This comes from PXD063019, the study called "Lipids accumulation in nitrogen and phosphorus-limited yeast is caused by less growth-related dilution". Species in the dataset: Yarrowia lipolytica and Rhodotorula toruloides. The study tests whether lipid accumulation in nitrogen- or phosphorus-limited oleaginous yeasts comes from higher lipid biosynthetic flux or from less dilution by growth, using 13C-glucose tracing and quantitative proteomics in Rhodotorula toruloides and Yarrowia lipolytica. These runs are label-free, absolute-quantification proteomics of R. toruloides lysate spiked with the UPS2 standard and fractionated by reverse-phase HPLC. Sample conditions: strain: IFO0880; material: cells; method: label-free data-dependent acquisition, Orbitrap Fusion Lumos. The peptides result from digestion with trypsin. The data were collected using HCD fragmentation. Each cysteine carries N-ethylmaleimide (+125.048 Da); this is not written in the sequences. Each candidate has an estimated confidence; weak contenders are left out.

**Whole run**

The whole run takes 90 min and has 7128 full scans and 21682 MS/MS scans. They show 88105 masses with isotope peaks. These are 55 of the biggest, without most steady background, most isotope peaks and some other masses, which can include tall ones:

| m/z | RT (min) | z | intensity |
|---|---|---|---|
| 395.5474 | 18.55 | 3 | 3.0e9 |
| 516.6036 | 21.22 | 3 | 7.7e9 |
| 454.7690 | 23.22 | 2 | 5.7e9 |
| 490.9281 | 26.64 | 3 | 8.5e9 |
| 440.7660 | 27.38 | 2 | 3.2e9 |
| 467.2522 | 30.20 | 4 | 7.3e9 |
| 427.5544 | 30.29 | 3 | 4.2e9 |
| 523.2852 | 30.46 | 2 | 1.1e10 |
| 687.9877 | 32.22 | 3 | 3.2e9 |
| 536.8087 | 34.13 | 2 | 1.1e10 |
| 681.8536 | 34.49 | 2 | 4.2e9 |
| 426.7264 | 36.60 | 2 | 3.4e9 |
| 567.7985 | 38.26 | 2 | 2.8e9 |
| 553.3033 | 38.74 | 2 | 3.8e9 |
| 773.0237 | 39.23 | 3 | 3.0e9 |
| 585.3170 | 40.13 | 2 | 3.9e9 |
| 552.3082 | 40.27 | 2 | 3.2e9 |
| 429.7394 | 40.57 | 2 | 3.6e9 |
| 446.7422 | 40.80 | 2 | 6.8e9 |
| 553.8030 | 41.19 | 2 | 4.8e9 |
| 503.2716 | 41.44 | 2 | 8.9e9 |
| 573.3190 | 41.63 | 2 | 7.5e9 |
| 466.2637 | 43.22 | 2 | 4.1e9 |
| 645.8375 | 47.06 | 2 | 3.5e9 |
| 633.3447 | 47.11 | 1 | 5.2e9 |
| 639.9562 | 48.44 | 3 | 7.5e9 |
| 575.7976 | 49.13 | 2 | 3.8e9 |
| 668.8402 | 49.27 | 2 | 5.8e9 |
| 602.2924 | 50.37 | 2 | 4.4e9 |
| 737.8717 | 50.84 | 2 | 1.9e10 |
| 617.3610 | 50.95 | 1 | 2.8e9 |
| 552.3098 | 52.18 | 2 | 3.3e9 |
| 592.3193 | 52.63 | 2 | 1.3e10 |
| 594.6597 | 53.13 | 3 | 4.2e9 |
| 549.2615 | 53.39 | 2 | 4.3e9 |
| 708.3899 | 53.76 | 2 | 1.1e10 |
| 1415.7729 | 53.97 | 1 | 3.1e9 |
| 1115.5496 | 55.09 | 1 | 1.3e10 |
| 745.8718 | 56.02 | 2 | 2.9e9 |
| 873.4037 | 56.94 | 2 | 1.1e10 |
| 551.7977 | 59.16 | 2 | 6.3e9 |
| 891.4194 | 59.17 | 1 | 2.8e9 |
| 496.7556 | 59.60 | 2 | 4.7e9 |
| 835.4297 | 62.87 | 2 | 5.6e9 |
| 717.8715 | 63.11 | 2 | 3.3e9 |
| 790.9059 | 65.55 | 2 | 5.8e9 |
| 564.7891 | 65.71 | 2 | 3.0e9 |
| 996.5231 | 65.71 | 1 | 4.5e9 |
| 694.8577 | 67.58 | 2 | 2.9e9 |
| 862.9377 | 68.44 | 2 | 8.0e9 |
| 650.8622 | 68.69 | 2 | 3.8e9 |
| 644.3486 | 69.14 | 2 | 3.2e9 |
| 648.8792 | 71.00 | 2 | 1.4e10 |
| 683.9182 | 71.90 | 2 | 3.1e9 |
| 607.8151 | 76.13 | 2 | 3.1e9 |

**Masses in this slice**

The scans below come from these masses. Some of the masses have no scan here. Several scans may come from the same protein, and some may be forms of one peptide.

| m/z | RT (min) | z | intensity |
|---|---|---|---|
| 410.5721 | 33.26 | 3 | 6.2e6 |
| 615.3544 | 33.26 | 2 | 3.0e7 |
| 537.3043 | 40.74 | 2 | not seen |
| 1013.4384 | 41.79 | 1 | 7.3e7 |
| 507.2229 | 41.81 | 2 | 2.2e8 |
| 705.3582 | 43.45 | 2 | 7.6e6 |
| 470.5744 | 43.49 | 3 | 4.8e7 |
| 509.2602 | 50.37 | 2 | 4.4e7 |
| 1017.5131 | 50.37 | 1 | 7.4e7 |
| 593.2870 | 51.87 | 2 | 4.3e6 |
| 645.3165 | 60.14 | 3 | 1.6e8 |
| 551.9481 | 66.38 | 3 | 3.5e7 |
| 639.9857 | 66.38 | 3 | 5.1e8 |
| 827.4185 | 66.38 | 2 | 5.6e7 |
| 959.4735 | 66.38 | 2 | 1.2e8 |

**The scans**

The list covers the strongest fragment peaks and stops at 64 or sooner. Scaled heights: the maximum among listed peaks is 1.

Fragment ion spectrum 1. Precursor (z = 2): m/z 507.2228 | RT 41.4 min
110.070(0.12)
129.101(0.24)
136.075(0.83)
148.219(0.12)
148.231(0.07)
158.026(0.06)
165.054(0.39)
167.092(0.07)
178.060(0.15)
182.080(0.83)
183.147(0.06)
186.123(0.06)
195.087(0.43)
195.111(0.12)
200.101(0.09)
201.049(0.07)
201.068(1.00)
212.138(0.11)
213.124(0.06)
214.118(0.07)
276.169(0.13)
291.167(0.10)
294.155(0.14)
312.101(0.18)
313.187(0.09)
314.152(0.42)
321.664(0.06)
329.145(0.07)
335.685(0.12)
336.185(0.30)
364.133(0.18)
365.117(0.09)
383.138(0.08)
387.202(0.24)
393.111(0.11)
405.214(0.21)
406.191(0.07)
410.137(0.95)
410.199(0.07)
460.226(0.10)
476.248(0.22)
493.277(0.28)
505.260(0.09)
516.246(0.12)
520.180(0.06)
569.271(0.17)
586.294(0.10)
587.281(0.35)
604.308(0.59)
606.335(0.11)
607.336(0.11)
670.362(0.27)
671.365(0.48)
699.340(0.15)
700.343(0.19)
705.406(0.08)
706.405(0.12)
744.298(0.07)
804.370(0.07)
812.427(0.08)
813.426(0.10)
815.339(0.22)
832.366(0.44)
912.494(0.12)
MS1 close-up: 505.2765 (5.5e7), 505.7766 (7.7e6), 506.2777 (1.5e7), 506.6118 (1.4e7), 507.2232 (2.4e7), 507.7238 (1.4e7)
Fragment matches: 182.080 y1 +Y, 410.137 y2 +C, 276.169 b2 +KF, 405.214 b3 +E, 476.248 b4 +A, 604.308 b5 +Q, 832.366 b6 +C, 387.202 b3-H2O, 586.294 b5-H2O, 587.281 b5-NH3, 815.339 b6-NH3, 804.370 a6, 329.145 int. EAQ, 136.075 immonium Y
Putative peptide: KFEAQCY, probability 98%

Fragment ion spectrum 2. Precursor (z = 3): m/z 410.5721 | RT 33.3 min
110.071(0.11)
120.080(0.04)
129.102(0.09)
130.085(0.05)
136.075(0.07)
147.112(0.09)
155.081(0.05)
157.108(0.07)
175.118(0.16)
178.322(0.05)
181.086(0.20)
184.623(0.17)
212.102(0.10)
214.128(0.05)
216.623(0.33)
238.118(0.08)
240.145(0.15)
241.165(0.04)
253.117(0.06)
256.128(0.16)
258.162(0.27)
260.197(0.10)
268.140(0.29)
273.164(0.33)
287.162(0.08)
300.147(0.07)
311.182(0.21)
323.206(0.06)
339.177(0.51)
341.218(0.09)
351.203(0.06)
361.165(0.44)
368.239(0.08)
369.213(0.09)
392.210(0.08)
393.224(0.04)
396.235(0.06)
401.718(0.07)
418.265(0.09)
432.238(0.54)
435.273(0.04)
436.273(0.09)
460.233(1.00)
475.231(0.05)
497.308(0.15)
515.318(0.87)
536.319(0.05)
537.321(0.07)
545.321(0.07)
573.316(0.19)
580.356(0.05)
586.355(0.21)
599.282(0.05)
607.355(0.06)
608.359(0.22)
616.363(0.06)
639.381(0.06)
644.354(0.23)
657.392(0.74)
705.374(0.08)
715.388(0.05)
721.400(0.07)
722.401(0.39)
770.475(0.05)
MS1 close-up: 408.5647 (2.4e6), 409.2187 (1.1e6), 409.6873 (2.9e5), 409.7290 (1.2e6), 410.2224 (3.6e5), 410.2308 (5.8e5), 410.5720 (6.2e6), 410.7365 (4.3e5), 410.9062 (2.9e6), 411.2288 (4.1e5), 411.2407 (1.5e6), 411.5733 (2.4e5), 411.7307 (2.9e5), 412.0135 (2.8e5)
Fragment matches: 147.112 y1 +K, 260.197 y2 +I, 418.265 y4 +GT, 515.318 y5 +P, 258.162 y5++, 586.355 y6 +A, 657.392 y7 +A, 770.475 y8 +I, 435.273 y9++ +V, 214.128 b2 +RG, 361.165 b3 +M[+15.9949], 181.086 b3++, 460.233 b4 +V, 573.316 b5 +I, 287.162 b5++, 644.354 b6 +A, 715.388 b7 +A, 129.102 y1-H2O, 130.085 y1-NH3, 497.308 y5-H2O, 639.381 y7-H2O, 396.235 b4-CH4SO, 580.356 b6-CH4SO, 432.238 a4, 545.321 a5, 155.081 int. PG, 238.118 int. PGT-H2O, 256.128 int. PGT, 369.213 int. PGTI
Putative peptide: RGM[+15.9949]VIAAPGTIK, probability 99%

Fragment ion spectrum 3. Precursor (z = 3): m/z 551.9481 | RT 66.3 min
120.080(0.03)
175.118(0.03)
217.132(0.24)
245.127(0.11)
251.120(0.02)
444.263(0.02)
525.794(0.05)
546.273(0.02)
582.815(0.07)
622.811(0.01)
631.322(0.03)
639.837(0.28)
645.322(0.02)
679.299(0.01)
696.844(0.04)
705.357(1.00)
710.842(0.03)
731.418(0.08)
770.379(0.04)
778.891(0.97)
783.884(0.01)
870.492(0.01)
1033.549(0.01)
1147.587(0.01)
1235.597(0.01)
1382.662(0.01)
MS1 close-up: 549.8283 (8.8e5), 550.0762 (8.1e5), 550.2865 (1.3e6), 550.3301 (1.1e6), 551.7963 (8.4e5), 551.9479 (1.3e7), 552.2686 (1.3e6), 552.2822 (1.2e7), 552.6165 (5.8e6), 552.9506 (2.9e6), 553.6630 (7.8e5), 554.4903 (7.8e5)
Fragment matches: 175.118 y1 +R, 731.418 y6, 444.263 y7++ +R, 525.794 y8++ +Y, 582.815 y9++ +N, 639.837 y10++ +N, 705.357 y11++ +M, 778.891 y12++ +F, 245.127 b2 +PF, 870.492 y7-NH3, 1033.549 y8-NH3, 1147.587 y9-NH3, 696.844 y11-NH3++, 770.379 y12-NH3++, 217.132 a2, 546.273 p-NH3+++, 120.080 immonium F
Putative peptide: PFMNNYRPQLFAR, probability 99%

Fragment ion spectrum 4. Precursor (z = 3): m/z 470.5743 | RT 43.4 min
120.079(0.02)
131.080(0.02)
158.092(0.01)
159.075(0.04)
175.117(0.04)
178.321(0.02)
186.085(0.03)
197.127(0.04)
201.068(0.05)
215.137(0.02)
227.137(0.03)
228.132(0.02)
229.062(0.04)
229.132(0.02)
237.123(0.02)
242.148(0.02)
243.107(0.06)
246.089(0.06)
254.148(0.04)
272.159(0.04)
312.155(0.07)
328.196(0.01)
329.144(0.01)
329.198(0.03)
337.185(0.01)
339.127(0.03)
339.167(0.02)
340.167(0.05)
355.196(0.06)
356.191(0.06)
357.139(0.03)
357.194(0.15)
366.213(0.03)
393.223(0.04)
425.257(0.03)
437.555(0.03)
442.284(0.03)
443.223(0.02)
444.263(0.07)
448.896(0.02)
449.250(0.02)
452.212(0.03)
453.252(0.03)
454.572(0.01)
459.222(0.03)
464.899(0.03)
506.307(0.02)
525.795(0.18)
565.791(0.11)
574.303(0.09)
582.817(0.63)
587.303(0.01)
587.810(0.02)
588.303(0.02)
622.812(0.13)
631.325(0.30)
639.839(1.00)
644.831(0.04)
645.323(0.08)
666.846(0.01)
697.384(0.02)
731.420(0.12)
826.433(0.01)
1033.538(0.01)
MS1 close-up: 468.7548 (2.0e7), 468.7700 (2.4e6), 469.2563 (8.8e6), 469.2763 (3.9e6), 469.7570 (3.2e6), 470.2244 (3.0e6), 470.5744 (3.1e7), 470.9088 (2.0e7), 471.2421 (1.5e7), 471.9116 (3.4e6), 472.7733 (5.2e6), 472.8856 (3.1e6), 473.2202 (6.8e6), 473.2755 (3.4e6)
Against scan 3, this peptide measures about 244.12 Da lighter. Shared peaks include that scan's y1, y6, y7++, y8++, y9++ and y10++.
Fragment matches: 175.117 y1 +R, 393.223 y3 +FA, 506.307 y4 +L, 731.420 y6 +PQ, 366.213 y6++, 444.263 y7++ +R, 525.795 y8++ +Y, 582.817 y9++ +N, 639.839 y10++ +N, 246.089 b2 +MN, 158.092 y1-NH3, 229.132 y2-NH3, 574.303 y9-NH3++, 631.325 y10-NH3++, 229.062 b2-NH3, 464.899 p-NH3+++, 242.148 int. QL, 120.079 immonium F
Putative peptide: MNNYRPQLFAR, probability 99%

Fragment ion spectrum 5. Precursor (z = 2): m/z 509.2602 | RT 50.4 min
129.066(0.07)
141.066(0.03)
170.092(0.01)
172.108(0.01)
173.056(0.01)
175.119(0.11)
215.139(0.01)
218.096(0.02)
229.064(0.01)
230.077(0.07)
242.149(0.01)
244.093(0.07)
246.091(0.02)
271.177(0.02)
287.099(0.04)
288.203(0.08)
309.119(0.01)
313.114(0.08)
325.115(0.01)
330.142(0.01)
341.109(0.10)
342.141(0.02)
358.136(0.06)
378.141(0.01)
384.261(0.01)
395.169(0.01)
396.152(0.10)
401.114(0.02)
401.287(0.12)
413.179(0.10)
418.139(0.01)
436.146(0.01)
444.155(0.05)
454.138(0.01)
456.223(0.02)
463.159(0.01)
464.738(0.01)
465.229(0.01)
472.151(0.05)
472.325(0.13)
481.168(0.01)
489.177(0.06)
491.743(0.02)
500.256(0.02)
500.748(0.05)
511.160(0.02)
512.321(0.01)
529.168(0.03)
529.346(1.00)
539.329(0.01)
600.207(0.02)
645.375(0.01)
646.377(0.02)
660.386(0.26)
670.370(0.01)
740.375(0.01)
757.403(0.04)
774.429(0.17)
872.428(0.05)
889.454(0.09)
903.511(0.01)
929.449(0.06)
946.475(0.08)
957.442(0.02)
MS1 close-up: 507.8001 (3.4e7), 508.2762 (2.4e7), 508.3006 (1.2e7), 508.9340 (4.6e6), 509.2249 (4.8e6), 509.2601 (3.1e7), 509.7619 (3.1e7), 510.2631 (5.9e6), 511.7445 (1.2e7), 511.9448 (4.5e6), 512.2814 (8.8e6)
Fragment matches: 175.119 y1 +R, 288.203 y2 +L, 401.287 y3 +L, 472.325 y4 +A, 529.346 y5 +G, 660.386 y6 +M, 774.429 y7 +N, 889.454 y8 +D, 946.475 y9 +G, 129.066 b2 +AG, 244.093 b3 +D, 358.136 b4 +N, 489.177 b5 +M, 271.177 y2-NH3, 384.261 y3-NH3, 512.321 y5-NH3, 757.403 y7-NH3, 872.428 y8-NH3, 929.449 y9-NH3, 464.738 y9-H2O++, 465.229 y9-NH3++, 341.109 b4-NH3, 472.151 b5-NH3, 529.168 b6-NH3, 600.207 b7-NH3, 330.142 a4, 500.256 p-H2O++, 500.748 p-NH3++, 173.056 int. GD, 218.096 int. NM-CO, 230.077 int. DN, 242.149 int. GAL, 246.091 int. NM, 287.099 int. GDN, 418.139 int. GDNM
Putative peptide: AGDNMGALLR, probability 99%

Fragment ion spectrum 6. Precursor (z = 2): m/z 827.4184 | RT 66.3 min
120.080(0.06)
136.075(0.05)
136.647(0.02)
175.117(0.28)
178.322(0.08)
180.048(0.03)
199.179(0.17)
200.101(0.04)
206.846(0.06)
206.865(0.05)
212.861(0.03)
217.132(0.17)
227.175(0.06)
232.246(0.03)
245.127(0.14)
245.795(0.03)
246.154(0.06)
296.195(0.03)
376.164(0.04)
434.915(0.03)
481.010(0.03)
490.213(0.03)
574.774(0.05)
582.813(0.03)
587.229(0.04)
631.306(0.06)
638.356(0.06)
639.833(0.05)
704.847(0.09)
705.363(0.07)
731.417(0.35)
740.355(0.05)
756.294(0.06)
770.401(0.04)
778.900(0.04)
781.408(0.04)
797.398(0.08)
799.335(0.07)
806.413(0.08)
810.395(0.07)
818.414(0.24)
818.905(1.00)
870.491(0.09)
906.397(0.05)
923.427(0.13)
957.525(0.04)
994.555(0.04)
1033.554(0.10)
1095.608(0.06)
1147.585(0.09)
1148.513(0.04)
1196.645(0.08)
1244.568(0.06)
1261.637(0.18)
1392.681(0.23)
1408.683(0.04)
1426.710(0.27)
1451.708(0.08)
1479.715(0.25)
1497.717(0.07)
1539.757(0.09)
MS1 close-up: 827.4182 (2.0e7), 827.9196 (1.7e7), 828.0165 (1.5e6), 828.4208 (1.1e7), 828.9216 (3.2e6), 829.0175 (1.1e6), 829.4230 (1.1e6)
The same neutral mass as scan 3, at another charge and at about the same time. Shared peaks include scan 3's b2, y1, y6, y9++, y10++, y11++ and y12++.
Fragment matches: 175.117 y1 +R, 246.154 y2 +A, 731.417 y6, 582.813 y9++ +NYR, 639.833 y10++ +N, 705.363 y11++ +M, 778.900 y12++ +F, 245.127 b2 +PF, 376.164 b3 +M, 490.213 b4 +N, 923.427 b7 +NYR, 1148.513 b9 +PQ, 574.774 b9++, 1261.637 b10 +L, 631.306 b10++, 1408.683 b11 +F, 704.847 b11++, 1479.715 b12 +A, 740.355 b12++, 870.491 y7-NH3, 1033.554 y8-NH3, 1147.585 y9-NH3, 1392.681 y11-NH3, 1539.757 y12-NH3, 587.229 b5-NH3, 906.397 b7-NH3, 1244.568 b10-NH3, 217.132 a2, 818.414 p-H2O++, 818.905 p-NH3++, 120.080 immonium F, 136.075 immonium Y
Putative peptide: PFMNNYRPQLFAR, probability 99%

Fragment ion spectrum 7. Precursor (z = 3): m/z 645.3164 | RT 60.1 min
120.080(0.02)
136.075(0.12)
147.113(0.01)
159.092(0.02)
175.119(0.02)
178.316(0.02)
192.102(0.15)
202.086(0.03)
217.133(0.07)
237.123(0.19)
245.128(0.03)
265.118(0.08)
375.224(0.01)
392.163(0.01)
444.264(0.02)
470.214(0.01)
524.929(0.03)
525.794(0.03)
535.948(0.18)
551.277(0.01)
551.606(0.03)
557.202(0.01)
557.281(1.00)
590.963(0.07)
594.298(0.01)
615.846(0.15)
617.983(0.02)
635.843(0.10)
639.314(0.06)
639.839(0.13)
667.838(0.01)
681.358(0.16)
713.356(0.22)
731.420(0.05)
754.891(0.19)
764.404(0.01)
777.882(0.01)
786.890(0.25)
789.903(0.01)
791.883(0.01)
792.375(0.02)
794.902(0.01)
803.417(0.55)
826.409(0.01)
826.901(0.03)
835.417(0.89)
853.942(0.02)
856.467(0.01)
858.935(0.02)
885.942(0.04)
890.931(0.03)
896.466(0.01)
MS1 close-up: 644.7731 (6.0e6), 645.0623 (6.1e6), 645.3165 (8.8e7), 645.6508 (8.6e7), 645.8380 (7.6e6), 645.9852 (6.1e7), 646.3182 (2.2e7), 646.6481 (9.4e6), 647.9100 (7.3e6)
Relative to scan 3, the neutral mass is about 280.10 Da heavier. Recurring here: scan 3's y1, y6, y7++, y8++ and y10++.
Fragment matches: 175.119 y1 +R, 731.420 y6, 444.264 y7++ +R, 525.794 y8++ +Y, 639.839 y10++ +NN, 713.356 y11++ +M[+15.9949], 786.890 y12++ +F, 524.929 y12+++, 835.417 y13++ +P, 557.281 y13+++, 885.942 y14++ +T, 590.963 y14+++, 265.118 b2 +YT, 681.358 y11-CH4SO++, 754.891 y12-CH4SO++, 803.417 y13-CH4SO++, 826.901 y13-NH3++, 853.942 y14-CH4SO++, 237.123 a2, 639.314 p-H2O+++, 217.133 int. PF-CO, 245.128 int. PF, 392.163 int. PFM[+15.9949], 120.080 immonium F, 136.075 immonium Y
Putative peptide: YTPFM[+15.9949]NNYRPQLFAR, probability 99%

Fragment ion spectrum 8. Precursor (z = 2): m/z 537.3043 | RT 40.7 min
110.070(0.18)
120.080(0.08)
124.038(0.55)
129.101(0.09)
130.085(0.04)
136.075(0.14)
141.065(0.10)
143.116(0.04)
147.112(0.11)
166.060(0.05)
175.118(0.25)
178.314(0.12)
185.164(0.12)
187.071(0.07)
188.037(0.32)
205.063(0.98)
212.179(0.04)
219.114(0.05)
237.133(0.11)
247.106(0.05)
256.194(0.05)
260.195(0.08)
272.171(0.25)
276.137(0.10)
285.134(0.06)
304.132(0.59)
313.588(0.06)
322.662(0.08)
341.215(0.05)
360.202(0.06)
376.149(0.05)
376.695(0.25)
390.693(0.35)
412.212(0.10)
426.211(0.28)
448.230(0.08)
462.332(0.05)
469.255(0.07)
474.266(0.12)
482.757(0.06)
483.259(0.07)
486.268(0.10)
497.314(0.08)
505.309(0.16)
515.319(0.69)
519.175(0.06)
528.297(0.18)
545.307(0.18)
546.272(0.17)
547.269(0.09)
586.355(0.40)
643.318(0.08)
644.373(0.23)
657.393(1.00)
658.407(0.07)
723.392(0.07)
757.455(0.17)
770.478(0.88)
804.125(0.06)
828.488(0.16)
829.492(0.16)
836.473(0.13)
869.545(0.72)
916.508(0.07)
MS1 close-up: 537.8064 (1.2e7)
Compared with scan 2, the neutral mass is about 156.10 Da lighter. Shared peaks include that scan's y1, y2, y5, y6, y7 and y8. Shifted by that mass: scan 2's b3 to 205.063 (b2 here), b4 to 304.132 (b3 here).
Fragment matches: 147.112 y1 +K, 260.195 y2 +I, 515.319 y5 +PGT, 586.355 y6 +A, 657.393 y7 +A, 770.478 y8 +I, 869.545 y9 +V, 205.063 b2 +GM[+15.9949], 304.132 b3 +V, 129.101 y1-H2O, 130.085 y1-NH3, 141.065 b2-CH4SO, 276.137 a3, 505.309 p-CH4SO++, 528.297 p-H2O++
Putative peptide: GM[+15.9949]VIAAPGTIK, probability 99%

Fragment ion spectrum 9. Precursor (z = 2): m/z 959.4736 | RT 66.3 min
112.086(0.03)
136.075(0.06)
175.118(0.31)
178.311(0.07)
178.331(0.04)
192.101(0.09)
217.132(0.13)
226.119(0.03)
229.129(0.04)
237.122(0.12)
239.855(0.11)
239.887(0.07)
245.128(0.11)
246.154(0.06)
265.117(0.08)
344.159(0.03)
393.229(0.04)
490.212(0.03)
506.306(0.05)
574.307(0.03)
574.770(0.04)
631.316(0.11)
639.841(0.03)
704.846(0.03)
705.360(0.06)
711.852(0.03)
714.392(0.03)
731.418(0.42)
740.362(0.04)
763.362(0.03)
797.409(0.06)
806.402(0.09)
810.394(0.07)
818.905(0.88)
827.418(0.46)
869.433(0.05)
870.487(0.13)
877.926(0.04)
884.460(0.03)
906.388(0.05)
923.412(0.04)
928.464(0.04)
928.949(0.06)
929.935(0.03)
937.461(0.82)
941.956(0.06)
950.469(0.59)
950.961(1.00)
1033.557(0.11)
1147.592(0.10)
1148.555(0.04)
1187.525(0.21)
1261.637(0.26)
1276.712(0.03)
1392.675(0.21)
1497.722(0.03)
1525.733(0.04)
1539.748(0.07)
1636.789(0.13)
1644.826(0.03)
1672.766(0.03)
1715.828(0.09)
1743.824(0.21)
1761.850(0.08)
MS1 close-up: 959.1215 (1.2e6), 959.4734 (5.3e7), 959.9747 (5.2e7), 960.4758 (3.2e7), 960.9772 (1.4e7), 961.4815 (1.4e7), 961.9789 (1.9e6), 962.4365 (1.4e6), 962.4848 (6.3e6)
Compared with scan 7, the neutral mass is about 15.99 Da lighter. Shared peaks include that scan's b2, y1, y6 and y10++. Shifted by that mass, divided by the ion's charge: that scan's y11++ to 705.360, y13++ to 827.418.
Fragment matches: 175.118 y1 +R, 246.154 y2 +A, 393.229 y3 +F, 506.306 y4 +L, 731.418 y6 +PQ, 639.841 y10++, 705.360 y11++ +M, 827.418 y13++ +PF, 265.117 b2 +YT, 1187.525 b9, 1525.733 b12 +PQL, 763.362 b12++, 1672.766 b13 +F, 1743.824 b14 +A, 229.129 y2-NH3, 714.392 y6-NH3, 870.487 y7-NH3, 1033.557 y8-NH3, 1147.592 y9-NH3, 574.307 y9-NH3++, 1261.637 y10-NH3, 631.316 y10-NH3++, 1392.675 y11-NH3, 1539.748 y12-NH3, 1636.789 y13-NH3, 818.905 y13-NH3++, 869.433 y14-NH3++, 344.159 b3-H2O, 237.122 a2, 1497.722 a12, 1715.828 a14, 950.469 p-H2O++, 950.961 p-NH3++, 217.132 int. PF-CO, 226.119 int. PQ, 245.128 int. PF, 490.212 int. PFMN, 112.086 immonium R-NH3, 136.075 immonium Y
Putative peptide: YTPFMNNYRPQLFAR, probability 99%

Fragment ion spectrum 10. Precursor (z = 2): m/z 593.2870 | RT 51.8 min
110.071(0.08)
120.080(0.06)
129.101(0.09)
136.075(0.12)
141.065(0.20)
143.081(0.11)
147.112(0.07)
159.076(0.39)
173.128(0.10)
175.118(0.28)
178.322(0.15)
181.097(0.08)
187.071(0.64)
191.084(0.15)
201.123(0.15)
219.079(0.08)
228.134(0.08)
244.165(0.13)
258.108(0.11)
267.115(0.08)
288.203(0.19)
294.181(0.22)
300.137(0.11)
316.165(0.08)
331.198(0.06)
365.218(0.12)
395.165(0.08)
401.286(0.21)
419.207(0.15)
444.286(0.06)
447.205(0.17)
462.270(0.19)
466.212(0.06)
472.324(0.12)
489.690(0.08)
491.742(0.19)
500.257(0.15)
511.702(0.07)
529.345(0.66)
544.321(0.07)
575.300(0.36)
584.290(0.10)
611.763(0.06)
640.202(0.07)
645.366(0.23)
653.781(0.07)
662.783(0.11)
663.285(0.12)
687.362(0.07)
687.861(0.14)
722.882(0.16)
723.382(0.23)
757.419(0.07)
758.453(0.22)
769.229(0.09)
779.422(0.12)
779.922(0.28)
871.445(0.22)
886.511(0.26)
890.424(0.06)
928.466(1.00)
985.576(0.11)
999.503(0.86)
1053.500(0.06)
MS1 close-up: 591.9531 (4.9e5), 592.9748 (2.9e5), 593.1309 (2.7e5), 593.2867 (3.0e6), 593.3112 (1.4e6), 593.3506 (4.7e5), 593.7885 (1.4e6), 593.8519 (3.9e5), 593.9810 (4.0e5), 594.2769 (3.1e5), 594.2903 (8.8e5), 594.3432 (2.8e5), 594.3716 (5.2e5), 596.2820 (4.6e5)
Relative to scan 5, the neutral mass is about 168.05 Da heavier. The peaks in common include that scan's y1, y2, y3, y4 and y5.
Fragment matches: 175.118 y1 +R, 288.203 y2 +L, 401.286 y3 +L, 472.324 y4 +A, 529.345 y5 +G, 871.445 y8 +D[-18.0106]NM, 928.466 y9 +G, 999.503 y10 +A, 500.257 y10++, 187.071 b2 +GE, 258.108 b3 +A, 491.742 y10-NH3++, 640.202 b7-NH3, 159.076 a2
Putative peptide: GEAGD[-18.0106]NMGALLR, probability 85%

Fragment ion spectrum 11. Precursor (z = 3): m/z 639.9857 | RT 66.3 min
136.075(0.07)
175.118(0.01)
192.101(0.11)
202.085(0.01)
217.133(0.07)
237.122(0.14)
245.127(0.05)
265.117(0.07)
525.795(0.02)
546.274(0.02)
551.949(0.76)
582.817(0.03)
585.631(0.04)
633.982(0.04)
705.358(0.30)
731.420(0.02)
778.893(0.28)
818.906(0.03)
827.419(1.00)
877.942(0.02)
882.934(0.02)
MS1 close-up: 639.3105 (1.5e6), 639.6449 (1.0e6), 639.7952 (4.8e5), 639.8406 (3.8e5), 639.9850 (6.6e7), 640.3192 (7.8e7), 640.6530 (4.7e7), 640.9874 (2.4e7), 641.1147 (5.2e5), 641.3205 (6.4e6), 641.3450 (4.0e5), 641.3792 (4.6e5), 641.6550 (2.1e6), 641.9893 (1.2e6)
The same neutral mass as scan 9, in a different charge state and at about the same time. Recurring here: that scan's b2, y1, y6, y11++ and y13++.
Fragment matches: 175.118 y1 +R, 731.420 y6, 525.795 y8++ +YR, 582.817 y9++ +N, 705.358 y11++ +MN, 778.893 y12++ +F, 827.419 y13++ +P, 551.949 y13+++, 877.942 y14++ +T, 585.631 y14+++, 265.117 b2 +YT, 818.906 y13-NH3++, 237.122 a2, 633.982 p-H2O+++, 217.133 int. PF-CO, 245.127 int. PF, 136.075 immonium Y
Putative peptide: YTPFMNNYRPQLFAR, probability 99%

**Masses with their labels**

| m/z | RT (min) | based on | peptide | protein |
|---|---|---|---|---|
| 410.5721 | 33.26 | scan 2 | RGM[+15.9949]VIAAPGTIK | Elongation factor Tu (A0A0K3CJK3) |
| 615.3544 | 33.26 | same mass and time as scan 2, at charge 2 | RGM[+15.9949]VIAAPGTIK | Elongation factor Tu (A0A0K3CJK3) |
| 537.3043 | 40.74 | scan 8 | GM[+15.9949]VIAAPGTIK | Elongation factor Tu (A0A0K3CJK3) |
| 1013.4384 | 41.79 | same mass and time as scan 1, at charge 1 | KFEAQCY | Elongation factor Tu (A0A0K3CJK3) |
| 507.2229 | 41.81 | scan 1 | KFEAQCY | Elongation factor Tu (A0A0K3CJK3) |
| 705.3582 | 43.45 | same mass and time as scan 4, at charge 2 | MNNYRPQLFAR | Elongation factor Tu (A0A0K3CJK3) |
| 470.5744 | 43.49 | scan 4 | MNNYRPQLFAR | Elongation factor Tu (A0A0K3CJK3) |
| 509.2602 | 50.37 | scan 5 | AGDNMGALLR | Elongation factor Tu (A0A0K3CJK3) |
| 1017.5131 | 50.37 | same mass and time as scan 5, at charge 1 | AGDNMGALLR | Elongation factor Tu (A0A0K3CJK3) |
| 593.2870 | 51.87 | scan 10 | GEAGD[-18.0106]NMGALLR | Elongation factor Tu (A0A0K3CJK3) |
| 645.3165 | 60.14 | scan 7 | YTPFM[+15.9949]NNYRPQLFAR | Elongation factor Tu (A0A0K3CJK3) |
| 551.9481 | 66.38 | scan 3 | PFMNNYRPQLFAR | Elongation factor Tu (A0A0K3CJK3) |
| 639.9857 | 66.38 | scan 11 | YTPFMNNYRPQLFAR | Elongation factor Tu (A0A0K3CJK3) |
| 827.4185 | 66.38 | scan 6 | PFMNNYRPQLFAR | Elongation factor Tu (A0A0K3CJK3) |
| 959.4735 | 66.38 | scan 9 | YTPFMNNYRPQLFAR | Elongation factor Tu (A0A0K3CJK3) |

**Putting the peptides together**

- Scans 1, 2, 3, 4, 5, 6, 7, 8, 9, 10 and 11: 8 peptides of Elongation factor Tu (FGENESH: predicted gene_8.421, A0A0K3CJK3). These scans cover residues 334-345, 354-365, 369-375 and 385-399 of its 464 residues.